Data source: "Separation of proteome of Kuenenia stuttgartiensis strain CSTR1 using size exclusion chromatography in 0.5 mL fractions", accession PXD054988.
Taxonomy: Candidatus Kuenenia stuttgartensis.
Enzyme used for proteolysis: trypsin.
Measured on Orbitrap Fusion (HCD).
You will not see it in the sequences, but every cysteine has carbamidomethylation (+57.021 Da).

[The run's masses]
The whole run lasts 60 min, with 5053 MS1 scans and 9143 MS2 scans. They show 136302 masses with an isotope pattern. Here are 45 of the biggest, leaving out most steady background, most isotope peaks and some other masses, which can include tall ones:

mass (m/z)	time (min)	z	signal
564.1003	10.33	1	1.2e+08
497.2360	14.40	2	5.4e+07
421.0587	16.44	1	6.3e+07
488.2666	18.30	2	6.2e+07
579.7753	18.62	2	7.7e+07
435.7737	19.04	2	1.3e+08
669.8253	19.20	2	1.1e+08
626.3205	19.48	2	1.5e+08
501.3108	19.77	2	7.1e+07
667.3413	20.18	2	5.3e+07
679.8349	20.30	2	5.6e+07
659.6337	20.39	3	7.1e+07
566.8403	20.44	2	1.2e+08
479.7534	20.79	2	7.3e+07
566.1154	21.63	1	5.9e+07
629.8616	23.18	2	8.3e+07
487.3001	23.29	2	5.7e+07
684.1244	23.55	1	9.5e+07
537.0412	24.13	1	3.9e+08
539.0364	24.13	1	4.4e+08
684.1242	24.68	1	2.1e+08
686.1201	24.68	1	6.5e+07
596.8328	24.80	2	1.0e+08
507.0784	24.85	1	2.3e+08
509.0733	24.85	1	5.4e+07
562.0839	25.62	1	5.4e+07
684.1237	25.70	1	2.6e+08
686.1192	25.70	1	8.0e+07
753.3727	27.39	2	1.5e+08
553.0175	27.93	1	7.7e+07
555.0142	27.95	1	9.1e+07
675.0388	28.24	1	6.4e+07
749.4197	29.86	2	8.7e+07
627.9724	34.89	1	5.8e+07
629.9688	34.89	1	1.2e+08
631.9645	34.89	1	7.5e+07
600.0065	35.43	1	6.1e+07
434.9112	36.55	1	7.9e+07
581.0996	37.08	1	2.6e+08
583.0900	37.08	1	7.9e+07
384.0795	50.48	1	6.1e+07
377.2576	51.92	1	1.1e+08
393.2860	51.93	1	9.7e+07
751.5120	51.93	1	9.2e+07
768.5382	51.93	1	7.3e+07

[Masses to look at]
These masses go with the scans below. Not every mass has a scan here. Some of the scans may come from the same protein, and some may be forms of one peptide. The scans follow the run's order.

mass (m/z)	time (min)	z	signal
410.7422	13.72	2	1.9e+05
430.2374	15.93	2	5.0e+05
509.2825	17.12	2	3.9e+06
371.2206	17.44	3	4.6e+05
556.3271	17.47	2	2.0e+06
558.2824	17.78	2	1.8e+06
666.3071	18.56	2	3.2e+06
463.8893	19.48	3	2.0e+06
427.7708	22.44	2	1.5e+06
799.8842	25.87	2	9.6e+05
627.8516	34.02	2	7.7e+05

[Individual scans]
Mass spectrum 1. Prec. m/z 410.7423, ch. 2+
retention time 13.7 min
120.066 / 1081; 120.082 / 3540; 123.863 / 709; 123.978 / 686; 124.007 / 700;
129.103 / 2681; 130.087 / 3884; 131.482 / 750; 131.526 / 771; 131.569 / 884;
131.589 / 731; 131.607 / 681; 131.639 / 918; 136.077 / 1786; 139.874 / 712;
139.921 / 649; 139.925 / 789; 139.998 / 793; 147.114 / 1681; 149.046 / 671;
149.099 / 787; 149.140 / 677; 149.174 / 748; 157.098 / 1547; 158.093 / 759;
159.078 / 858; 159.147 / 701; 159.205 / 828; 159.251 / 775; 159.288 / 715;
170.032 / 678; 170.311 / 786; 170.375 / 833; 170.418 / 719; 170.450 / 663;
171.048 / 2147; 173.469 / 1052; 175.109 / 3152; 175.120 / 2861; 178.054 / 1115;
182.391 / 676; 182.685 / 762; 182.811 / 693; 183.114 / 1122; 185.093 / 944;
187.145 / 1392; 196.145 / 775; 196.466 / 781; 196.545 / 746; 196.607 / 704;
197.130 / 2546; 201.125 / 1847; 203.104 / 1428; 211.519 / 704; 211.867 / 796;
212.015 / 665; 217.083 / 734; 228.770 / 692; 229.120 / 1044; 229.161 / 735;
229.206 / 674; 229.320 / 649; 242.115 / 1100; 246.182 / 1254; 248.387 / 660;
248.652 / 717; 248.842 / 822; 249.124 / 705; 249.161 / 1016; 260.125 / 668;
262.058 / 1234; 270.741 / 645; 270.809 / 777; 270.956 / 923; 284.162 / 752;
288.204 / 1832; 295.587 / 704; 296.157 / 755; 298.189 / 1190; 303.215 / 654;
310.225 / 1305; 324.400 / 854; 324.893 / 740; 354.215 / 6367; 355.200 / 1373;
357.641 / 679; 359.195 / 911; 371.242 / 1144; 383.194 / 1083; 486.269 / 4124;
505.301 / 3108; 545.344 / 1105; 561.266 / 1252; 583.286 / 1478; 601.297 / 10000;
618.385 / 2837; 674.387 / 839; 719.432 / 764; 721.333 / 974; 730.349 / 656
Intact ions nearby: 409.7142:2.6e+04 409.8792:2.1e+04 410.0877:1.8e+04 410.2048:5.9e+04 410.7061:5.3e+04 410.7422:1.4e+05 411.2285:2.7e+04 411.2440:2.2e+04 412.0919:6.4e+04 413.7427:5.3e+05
Match: TTISTAVK
Conf.: 98%
Next best: none found
Source protein: Exported protein (KsCSTR_38500, A0A6G7GVD4, Kuenenia stuttgartiensis)
Fragment matches: 129.103 = y1-H2O; 130.087 = y1-NH3; 147.114 = y1; 175.109 = a2; 185.093 = b2-H2O; 201.125 = y4-NH3++; 203.104 = b2; 246.182 = y2; 505.301 = y5; 618.385 = y6; 719.432 = y7

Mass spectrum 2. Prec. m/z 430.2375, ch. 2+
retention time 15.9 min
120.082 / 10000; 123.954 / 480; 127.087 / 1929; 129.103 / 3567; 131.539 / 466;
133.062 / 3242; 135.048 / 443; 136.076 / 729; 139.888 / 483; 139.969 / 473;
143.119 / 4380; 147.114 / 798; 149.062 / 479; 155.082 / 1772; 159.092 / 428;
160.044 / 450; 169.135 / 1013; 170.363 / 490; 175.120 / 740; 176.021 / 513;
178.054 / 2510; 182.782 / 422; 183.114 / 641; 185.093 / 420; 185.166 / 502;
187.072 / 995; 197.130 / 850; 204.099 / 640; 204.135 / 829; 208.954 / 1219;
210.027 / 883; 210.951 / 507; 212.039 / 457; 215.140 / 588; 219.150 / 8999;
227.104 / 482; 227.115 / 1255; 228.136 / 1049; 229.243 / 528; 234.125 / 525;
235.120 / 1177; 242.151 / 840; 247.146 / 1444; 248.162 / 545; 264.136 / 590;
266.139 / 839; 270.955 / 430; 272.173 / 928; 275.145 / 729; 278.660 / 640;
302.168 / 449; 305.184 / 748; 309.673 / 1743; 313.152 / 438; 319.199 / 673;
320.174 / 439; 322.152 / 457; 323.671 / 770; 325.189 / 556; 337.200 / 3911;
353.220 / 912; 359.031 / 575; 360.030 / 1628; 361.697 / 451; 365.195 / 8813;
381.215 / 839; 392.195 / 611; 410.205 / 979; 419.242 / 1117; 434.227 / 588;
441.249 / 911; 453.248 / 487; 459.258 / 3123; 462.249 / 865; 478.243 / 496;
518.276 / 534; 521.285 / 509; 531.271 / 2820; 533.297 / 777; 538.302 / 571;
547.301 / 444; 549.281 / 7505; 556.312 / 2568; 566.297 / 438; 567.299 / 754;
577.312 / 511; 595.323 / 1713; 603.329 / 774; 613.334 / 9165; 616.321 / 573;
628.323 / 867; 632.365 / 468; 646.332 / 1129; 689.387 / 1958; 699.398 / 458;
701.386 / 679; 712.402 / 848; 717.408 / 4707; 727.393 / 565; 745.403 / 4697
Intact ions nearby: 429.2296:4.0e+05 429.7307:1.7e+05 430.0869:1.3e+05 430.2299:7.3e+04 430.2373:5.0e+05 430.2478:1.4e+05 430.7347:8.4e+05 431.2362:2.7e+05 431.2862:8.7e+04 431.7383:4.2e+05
Match: FVGPPGTGK
Conf.: 99%
Next best: none found
Source protein: Lon protease (lon, Q1PXW3, Kuenenia stuttgartiensis)
Fragment matches: 120.082 = imm(F); 129.103 = y1-H2O; 147.114 = y1; 204.135 = y2; 219.150 = a2; 247.146 = b2; 278.660 = y6++; 305.184 = y3; 313.152 = int(PGTG); 410.205 = int(PPGTG); 441.249 = y5-H2O; 459.258 = y5; 538.302 = y6-H2O; 556.312 = y6; 595.323 = y7-H2O; 613.334 = y7; 712.402 = y8

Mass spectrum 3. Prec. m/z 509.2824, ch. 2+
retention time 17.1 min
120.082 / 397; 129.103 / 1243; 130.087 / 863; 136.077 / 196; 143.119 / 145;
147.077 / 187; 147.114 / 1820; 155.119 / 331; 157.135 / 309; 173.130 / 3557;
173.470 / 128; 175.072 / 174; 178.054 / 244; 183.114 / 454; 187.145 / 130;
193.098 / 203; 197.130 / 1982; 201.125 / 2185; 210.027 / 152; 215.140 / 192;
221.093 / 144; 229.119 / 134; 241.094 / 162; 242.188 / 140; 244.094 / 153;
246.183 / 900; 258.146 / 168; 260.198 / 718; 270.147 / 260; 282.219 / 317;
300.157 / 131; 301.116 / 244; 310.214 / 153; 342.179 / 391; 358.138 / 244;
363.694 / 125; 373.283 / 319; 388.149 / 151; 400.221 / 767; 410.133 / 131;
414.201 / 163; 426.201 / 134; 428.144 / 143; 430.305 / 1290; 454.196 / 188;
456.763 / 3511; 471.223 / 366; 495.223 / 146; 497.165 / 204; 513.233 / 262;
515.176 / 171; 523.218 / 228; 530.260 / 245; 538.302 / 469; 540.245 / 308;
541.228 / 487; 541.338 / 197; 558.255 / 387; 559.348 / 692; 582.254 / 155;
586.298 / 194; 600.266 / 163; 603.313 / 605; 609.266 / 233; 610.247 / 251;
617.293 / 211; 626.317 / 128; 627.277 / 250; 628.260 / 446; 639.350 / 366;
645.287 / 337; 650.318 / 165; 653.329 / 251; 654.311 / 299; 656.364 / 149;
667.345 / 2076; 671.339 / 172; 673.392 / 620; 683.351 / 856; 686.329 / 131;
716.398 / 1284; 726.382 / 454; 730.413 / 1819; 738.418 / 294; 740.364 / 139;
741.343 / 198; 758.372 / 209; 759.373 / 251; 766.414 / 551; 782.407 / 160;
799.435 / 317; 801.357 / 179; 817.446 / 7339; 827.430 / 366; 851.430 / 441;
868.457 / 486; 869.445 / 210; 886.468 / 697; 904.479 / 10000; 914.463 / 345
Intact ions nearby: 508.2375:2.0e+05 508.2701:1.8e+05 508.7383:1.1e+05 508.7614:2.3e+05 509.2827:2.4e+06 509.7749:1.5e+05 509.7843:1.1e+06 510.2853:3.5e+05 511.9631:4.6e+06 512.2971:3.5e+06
Match: ISSGNEGLLK
Conf.: 99%
Next best: none found
Source protein: Putative sirohydrochlorin cobaltochelatase (KsCSTR_23830, Q1Q3S4, Kuenenia stuttgartiensis)
Fragment matches: 129.103 = y1-H2O; 130.087 = y1-NH3; 147.077 = int(SS-CO); 147.114 = y1; 173.130 = a2; 175.072 = int(SS); 183.114 = b2-H2O; 201.125 = b2; 242.188 = y2-H2O; 244.094 = int(NE); 260.198 = y2; 270.147 = b3-H2O; 300.157 = int(EGL); 301.116 = int(GNE); 358.138 = int(GNEG); 373.283 = y3; 388.149 = int(SGNE); 400.221 = y8-H2O++; 414.201 = int(NEGL); 430.305 = y4; 541.338 = y5-H2O; 559.348 = y5; 617.293 = a7; 627.277 = b7-H2O; 628.260 = b7-NH3; 645.287 = b7; 656.364 = y6-NH3; 673.392 = y6; 730.413 = y7; 740.364 = b8-H2O; 741.343 = b8-NH3; 758.372 = b8; 799.435 = y8-H2O; 817.446 = y8; 886.468 = y9-H2O; 904.479 = y9

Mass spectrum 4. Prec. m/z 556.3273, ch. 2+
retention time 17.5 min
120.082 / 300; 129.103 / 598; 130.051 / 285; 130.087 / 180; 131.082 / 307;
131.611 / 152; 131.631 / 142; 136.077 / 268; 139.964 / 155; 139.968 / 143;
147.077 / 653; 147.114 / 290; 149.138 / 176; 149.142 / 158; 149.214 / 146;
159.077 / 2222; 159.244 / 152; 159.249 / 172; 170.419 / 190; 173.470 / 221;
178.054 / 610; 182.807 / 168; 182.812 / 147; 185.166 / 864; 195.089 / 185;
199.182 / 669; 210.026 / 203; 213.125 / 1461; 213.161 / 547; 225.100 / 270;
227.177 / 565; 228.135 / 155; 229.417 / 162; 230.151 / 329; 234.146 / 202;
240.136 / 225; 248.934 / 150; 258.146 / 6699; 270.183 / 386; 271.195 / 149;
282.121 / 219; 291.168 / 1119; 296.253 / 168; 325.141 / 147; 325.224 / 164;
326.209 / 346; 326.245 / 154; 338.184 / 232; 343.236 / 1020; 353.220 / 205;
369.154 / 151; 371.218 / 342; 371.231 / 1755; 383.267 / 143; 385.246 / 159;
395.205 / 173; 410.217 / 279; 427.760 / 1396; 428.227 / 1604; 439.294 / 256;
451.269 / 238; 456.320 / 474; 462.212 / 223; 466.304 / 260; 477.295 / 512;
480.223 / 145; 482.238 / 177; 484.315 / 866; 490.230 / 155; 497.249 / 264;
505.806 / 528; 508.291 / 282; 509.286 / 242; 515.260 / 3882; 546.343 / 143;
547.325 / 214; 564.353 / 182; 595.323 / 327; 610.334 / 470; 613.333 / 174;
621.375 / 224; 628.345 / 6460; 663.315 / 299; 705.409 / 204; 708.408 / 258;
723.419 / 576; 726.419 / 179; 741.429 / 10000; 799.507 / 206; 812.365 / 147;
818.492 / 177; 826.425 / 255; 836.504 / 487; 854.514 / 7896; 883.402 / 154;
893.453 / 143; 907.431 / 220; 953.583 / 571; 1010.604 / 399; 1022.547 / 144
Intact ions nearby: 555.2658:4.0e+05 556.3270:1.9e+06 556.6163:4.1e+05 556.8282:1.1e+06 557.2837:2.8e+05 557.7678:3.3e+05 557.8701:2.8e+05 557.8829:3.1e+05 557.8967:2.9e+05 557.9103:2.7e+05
Match: TGVILISHGSK
Conf.: 99%
Next best: none found
Source protein: Putative sirohydrochlorin cobaltochelatase (KsCSTR_23830, Q1Q3S4, Kuenenia stuttgartiensis)
Fragment matches: 129.103 = y1-H2O; 130.087 = y1-NH3; 131.082 = a2; 147.114 = y1; 159.077 = b2; 185.166 = int(VI-CO); 195.089 = int(HG); 199.182 = int(IL-CO); 213.161 = int(VI); 225.100 = int(SH); 227.177 = int(IL); 230.151 = a3; 234.146 = y2; 240.136 = b3-H2O; 258.146 = b3; 270.183 = int(GVI); 282.121 = int(SHG); 291.168 = y3; 326.245 = int(VIL); 338.184 = int(ISH); 343.236 = a4; 353.220 = b4-H2O; 369.154 = int(SHGS); 371.218 = y7++; 371.231 = b4; 383.267 = int(GVIL); 395.205 = int(ISHG); 410.217 = y4-H2O; 427.760 = y8++; 428.227 = y4; 451.269 = int(LISH); 456.320 = a5; 466.304 = b5-H2O; 477.295 = y9++; 484.315 = b5; 497.249 = y5-H2O; 505.806 = y10++; 515.260 = y5; 547.325 = prec-H2O++; 610.334 = y6-H2O; 628.345 = y6; 723.419 = y7-H2O; 741.429 = y7; 836.504 = y8-H2O; 854.514 = y8; 953.583 = y9; 1010.604 = y10

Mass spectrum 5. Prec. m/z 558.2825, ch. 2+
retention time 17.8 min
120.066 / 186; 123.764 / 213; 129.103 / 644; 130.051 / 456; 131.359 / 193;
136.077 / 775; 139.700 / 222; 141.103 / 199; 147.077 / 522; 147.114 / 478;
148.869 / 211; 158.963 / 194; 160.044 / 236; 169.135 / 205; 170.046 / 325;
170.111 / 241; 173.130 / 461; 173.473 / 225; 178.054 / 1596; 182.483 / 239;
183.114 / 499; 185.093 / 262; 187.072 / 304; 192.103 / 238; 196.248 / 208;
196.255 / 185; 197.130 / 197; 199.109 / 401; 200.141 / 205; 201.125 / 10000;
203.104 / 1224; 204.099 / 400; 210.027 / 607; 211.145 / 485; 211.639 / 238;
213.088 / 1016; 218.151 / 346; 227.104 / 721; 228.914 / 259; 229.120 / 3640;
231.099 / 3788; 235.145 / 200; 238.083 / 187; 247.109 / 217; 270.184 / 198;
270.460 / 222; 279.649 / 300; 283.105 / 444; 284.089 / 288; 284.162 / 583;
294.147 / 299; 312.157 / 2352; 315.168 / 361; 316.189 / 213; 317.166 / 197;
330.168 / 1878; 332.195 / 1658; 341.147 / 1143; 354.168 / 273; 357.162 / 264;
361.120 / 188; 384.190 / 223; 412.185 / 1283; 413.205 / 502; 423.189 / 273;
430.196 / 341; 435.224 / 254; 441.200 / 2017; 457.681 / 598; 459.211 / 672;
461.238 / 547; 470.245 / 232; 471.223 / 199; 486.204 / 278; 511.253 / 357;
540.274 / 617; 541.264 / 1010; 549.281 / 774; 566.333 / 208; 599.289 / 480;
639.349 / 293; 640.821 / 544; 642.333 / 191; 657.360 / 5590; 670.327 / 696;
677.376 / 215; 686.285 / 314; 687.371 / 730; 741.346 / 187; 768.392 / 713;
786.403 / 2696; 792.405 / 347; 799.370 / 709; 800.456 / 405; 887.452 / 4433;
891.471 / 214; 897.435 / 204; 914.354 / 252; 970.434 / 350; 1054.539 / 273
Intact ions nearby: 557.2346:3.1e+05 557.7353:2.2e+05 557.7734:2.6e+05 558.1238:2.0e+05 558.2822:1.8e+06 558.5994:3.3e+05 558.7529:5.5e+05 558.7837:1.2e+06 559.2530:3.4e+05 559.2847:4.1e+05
Match: DLTEVPENAK
Conf.: 99%
Next best: none found
Source protein: Lon protease (lon, Q1PXW3, Kuenenia stuttgartiensis)
Fragment matches: 129.103 = y1-H2O; 147.114 = y1; 169.135 = int(VP-CO); 197.130 = int(VP); 199.109 = int(PE-CO); 200.141 = y2-H2O; 201.125 = a2; 203.104 = int(TE-CO); 213.088 = int(TE-H2O); 218.151 = y2; 227.104 = int(PE); 229.120 = b2; 231.099 = int(TE); 279.649 = y5++; 312.157 = b3-H2O; 315.168 = y3-NH3; 330.168 = b3; 332.195 = y3; 341.147 = int(PEN); 412.185 = int(PENA); 435.224 = y8-H2O++; 441.200 = b4-H2O; 459.211 = b4; 461.238 = y4; 540.274 = b5-H2O; 541.264 = y5-NH3; 549.281 = prec-H2O++; 639.349 = y6-H2O; 657.360 = y6; 768.392 = y7-H2O; 786.403 = y7; 887.452 = y8
Probable second peptide in the scan: YTEPEYVDGRGPYK [z=3] - 677.376 = y6; 792.405 = y7; 891.471 = y8; 1054.539 = y9

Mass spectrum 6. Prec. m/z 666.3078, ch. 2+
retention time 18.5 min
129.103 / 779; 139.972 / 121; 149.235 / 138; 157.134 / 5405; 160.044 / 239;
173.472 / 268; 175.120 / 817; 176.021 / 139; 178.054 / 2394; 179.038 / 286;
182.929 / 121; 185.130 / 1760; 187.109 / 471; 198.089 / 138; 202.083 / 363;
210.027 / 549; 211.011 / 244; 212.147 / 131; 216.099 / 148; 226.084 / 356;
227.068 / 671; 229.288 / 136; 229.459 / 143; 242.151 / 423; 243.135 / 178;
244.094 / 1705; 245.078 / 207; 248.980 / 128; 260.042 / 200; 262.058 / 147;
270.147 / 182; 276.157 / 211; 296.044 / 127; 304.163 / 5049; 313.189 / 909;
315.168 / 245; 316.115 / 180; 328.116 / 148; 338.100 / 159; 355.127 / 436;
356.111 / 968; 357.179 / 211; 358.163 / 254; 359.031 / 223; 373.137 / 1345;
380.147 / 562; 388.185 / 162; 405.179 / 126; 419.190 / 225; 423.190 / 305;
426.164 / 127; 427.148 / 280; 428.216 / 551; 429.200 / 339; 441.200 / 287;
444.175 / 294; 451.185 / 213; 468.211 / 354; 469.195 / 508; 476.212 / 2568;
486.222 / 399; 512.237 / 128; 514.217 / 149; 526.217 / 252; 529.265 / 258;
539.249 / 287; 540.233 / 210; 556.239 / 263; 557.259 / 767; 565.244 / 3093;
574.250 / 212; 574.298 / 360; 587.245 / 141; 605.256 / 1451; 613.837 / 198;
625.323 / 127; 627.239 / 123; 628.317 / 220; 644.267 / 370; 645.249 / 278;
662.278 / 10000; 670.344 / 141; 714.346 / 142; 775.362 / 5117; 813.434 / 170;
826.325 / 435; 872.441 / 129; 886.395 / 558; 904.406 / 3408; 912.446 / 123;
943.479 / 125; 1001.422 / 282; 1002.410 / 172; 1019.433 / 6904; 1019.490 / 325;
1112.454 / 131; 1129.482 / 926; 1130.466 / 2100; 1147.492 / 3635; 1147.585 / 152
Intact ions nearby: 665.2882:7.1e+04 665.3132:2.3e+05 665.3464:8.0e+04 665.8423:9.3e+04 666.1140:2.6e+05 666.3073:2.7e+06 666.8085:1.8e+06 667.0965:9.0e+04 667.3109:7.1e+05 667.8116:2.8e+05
Match: AIQDELGEGDER
Conf.: 99%
Next best: none found
Source protein: Lon protease (lon, Q1PXW3, Kuenenia stuttgartiensis)
Fragment matches: 157.134 = a2; 175.120 = y1; 185.130 = b2; 216.099 = int(QD-CO); 227.068 = int(DE-H2O); 242.151 = int(IQ); 243.135 = int(EL); 244.094 = int(QD); 245.078 = int(DE); 304.163 = y2; 313.189 = b3; 355.127 = int(QDE-H2O); 357.179 = int(IQD); 358.163 = int(DEL); 373.137 = int(QDE); 388.185 = y7++; 419.190 = y3; 428.216 = b4; 429.200 = int(ELGE); 476.212 = y4; 486.222 = int(IQDE); 529.265 = a5; 539.249 = b5-H2O; 540.233 = b5-NH3; 557.259 = b5; 565.244 = y10-H2O++; 574.250 = y10++; 587.245 = y5-H2O; 605.256 = y5; 644.267 = y6-H2O; 645.249 = y6-NH3; 662.278 = y6; 670.344 = b6; 775.362 = y7; 886.395 = y8-H2O; 904.406 = y8; 1001.422 = y9-H2O; 1002.410 = y9-NH3; 1019.433 = y9; 1129.482 = y10-H2O; 1130.466 = y10-NH3; 1147.492 = y10

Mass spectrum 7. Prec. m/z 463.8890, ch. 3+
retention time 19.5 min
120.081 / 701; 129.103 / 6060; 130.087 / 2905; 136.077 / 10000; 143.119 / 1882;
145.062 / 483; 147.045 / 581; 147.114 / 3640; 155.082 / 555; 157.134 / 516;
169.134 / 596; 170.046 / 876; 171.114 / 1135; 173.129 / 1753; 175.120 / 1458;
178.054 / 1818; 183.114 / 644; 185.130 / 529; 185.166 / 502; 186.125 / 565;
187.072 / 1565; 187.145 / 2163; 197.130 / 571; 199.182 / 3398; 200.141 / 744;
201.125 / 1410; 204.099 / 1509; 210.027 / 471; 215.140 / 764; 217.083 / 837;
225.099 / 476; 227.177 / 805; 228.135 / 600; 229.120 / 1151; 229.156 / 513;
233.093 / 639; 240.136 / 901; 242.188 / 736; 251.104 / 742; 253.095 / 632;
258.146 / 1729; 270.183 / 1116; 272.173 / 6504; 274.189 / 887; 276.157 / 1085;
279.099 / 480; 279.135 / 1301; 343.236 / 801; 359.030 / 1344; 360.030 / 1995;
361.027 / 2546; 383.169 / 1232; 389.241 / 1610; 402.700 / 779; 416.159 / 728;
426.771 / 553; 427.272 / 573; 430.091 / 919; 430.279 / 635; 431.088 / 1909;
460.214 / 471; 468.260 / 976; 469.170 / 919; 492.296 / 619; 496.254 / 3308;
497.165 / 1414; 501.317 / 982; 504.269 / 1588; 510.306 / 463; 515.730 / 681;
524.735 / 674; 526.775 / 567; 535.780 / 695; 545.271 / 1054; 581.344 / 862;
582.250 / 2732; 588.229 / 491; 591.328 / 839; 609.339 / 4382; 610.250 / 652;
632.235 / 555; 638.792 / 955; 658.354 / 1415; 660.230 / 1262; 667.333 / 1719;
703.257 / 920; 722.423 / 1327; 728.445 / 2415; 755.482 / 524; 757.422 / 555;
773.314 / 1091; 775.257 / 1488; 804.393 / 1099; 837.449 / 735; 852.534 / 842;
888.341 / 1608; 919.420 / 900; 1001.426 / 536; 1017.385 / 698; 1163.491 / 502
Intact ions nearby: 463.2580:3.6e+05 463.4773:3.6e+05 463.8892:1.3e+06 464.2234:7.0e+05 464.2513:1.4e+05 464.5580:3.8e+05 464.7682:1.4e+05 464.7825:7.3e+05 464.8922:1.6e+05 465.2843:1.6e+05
Match: ILDEDHYDLEK
Conf.: 99%
Next best: none found
Source protein: Lon protease (lon, Q1PXW3, Kuenenia stuttgartiensis)
Fragment matches: 129.103 = y1-H2O; 130.087 = y1-NH3; 136.077 = imm(Y); 147.114 = y1; 199.182 = a2; 227.177 = b2; 258.146 = y2-H2O; 276.157 = y2; 389.241 = y3; 402.700 = y6++; 416.159 = int(DHY); 460.214 = y7++; 497.165 = int(DEDH); 504.269 = y4; 515.730 = y8-H2O++; 524.735 = y8++; 582.250 = y9++; 638.792 = y10++; 667.333 = y5; 804.393 = y6; 919.420 = y7; 1001.426 = b8; 1163.491 = y9

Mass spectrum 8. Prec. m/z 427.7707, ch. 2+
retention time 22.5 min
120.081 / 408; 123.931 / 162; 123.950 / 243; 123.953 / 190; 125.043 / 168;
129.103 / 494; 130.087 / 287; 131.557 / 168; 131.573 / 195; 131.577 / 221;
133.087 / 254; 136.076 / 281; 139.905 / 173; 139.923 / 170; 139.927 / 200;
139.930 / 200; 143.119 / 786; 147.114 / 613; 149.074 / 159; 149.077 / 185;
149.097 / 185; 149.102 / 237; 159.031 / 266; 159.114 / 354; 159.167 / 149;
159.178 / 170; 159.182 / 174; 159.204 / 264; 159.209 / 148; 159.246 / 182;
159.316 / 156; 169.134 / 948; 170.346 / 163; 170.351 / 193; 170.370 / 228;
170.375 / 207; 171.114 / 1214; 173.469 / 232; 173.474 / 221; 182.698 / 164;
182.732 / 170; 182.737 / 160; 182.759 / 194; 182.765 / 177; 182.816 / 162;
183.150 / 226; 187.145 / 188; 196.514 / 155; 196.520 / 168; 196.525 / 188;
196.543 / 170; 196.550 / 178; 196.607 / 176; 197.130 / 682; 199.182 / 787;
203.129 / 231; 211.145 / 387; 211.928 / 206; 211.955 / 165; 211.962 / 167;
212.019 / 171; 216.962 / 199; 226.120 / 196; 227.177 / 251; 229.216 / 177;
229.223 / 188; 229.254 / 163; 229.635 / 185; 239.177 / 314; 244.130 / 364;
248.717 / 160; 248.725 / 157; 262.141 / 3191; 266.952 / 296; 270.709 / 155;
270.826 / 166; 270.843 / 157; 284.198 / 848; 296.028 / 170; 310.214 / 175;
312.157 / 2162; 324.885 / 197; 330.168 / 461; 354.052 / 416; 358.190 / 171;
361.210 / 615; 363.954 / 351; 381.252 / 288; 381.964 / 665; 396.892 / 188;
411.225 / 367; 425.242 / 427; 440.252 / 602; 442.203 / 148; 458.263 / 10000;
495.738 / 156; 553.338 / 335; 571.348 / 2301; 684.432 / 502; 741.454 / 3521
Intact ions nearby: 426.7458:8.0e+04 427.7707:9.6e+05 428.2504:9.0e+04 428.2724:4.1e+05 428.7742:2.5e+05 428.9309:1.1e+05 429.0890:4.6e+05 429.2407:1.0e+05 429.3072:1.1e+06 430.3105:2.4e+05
Match: IGILPVDK
Conf.: 99%
Next best: none found
Source protein: Exported protein (KsCSTR_38500, A0A6G7GVD4, Kuenenia stuttgartiensis)
Fragment matches: 129.103 = y1-H2O; 130.087 = y1-NH3; 143.119 = a2; 147.114 = y1; 169.134 = int(PV-CO); 171.114 = b2; 183.150 = int(LP-CO); 197.130 = int(PV); 199.182 = int(IL-CO); 211.145 = int(LP); 227.177 = int(IL); 229.635 = y4++; 244.130 = y2-H2O; 262.141 = y2; 284.198 = b3; 310.214 = int(LPV); 312.157 = int(PVD); 361.210 = y3; 381.252 = int(GILP); 425.242 = int(LPVD); 440.252 = y4-H2O; 458.263 = y4; 553.338 = y5-H2O; 571.348 = y5; 684.432 = y6; 741.454 = y7

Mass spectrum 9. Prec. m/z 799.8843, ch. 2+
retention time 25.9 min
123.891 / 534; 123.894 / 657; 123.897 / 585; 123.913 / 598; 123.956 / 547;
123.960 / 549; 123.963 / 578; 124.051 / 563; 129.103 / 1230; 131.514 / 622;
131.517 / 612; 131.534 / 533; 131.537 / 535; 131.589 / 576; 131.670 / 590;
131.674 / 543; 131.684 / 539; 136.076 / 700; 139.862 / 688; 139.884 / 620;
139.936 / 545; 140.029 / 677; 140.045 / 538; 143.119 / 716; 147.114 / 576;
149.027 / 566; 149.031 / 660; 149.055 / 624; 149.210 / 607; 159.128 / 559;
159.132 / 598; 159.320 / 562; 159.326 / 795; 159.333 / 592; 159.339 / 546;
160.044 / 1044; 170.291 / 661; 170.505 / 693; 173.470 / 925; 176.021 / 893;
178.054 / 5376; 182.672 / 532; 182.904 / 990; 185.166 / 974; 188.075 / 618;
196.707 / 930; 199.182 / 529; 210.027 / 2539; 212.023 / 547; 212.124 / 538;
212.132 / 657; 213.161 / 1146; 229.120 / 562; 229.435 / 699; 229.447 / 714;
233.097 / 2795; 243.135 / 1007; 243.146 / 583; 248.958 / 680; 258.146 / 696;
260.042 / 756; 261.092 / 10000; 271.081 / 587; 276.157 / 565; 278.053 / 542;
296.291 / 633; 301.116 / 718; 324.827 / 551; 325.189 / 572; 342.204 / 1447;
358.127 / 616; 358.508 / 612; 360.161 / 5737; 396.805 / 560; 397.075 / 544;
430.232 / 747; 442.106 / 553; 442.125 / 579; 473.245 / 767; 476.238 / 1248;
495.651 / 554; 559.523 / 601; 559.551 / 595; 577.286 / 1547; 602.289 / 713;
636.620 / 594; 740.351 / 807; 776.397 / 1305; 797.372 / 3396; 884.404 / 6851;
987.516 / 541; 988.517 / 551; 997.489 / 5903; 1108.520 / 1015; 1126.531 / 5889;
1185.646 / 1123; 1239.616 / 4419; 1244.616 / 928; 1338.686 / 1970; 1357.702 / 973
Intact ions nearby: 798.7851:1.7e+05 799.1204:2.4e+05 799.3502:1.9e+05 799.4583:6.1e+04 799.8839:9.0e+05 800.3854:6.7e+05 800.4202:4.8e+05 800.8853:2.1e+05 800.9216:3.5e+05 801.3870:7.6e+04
Match: MEVLELSGYTAEEK
Conf.: 99%
Next best: none found
Source protein: Lon protease (lon, Q1PXW3, Kuenenia stuttgartiensis)
Fragment matches: 129.103 = y1-H2O; 136.076 = imm(Y); 147.114 = y1; 185.166 = int(VL-CO); 213.161 = int(VL); 229.120 = int(EV); 233.097 = a2; 243.135 = int(LE); 258.146 = y2-H2O; 261.092 = b2; 276.157 = y2; 342.204 = int(EVL); 360.161 = b3; 473.245 = b4; 476.238 = y4; 577.286 = y5; 602.289 = b5; 740.351 = y6; 797.372 = y7; 884.404 = y8; 997.489 = y9; 1108.520 = y10-H2O; 1126.531 = y10; 1239.616 = y11; 1338.686 = y12

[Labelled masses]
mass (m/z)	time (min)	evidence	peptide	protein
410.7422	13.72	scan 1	TTISTAVK	Exported protein (A0A6G7GVD4)
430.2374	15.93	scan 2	FVGPPGTGK	lon
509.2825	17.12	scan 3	ISSGNEGLLK	Putative sirohydrochlorin cobaltochelatase (Q1Q3S4)
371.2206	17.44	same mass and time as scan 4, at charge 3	TGVILISHGSK	Putative sirohydrochlorin cobaltochelatase (Q1Q3S4)
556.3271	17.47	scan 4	TGVILISHGSK	Putative sirohydrochlorin cobaltochelatase (Q1Q3S4)
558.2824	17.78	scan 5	DLTEVPENAK	lon
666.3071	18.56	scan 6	AIQDELGEGDER	lon
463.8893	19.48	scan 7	ILDEDHYDLEK	lon
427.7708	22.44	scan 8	IGILPVDK	Exported protein (A0A6G7GVD4)
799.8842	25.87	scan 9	MEVLELSGYTAEEK	lon
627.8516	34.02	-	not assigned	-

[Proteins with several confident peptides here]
- Scans 1 and 8: 2 peptides of Exported protein (KsCSTR_38500, A0A6G7GVD4, Kuenenia stuttgartiensis). These scans cover residues 454-461 and 662-669 of its 1003 residues.
- Scans 2, 5, 6, 7 and 9: 5 peptides of Lon protease (lon, Q1PXW3, Kuenenia stuttgartiensis). These scans cover residues 262-273, 345-355, 380-388, 512-525 and 769-778 of its 805 residues.
- Scans 3 and 4: 2 peptides of Putative sirohydrochlorin cobaltochelatase (KsCSTR_23830, Q1Q3S4, Kuenenia stuttgartiensis). These scans cover residues 3-23 of its 337 residues.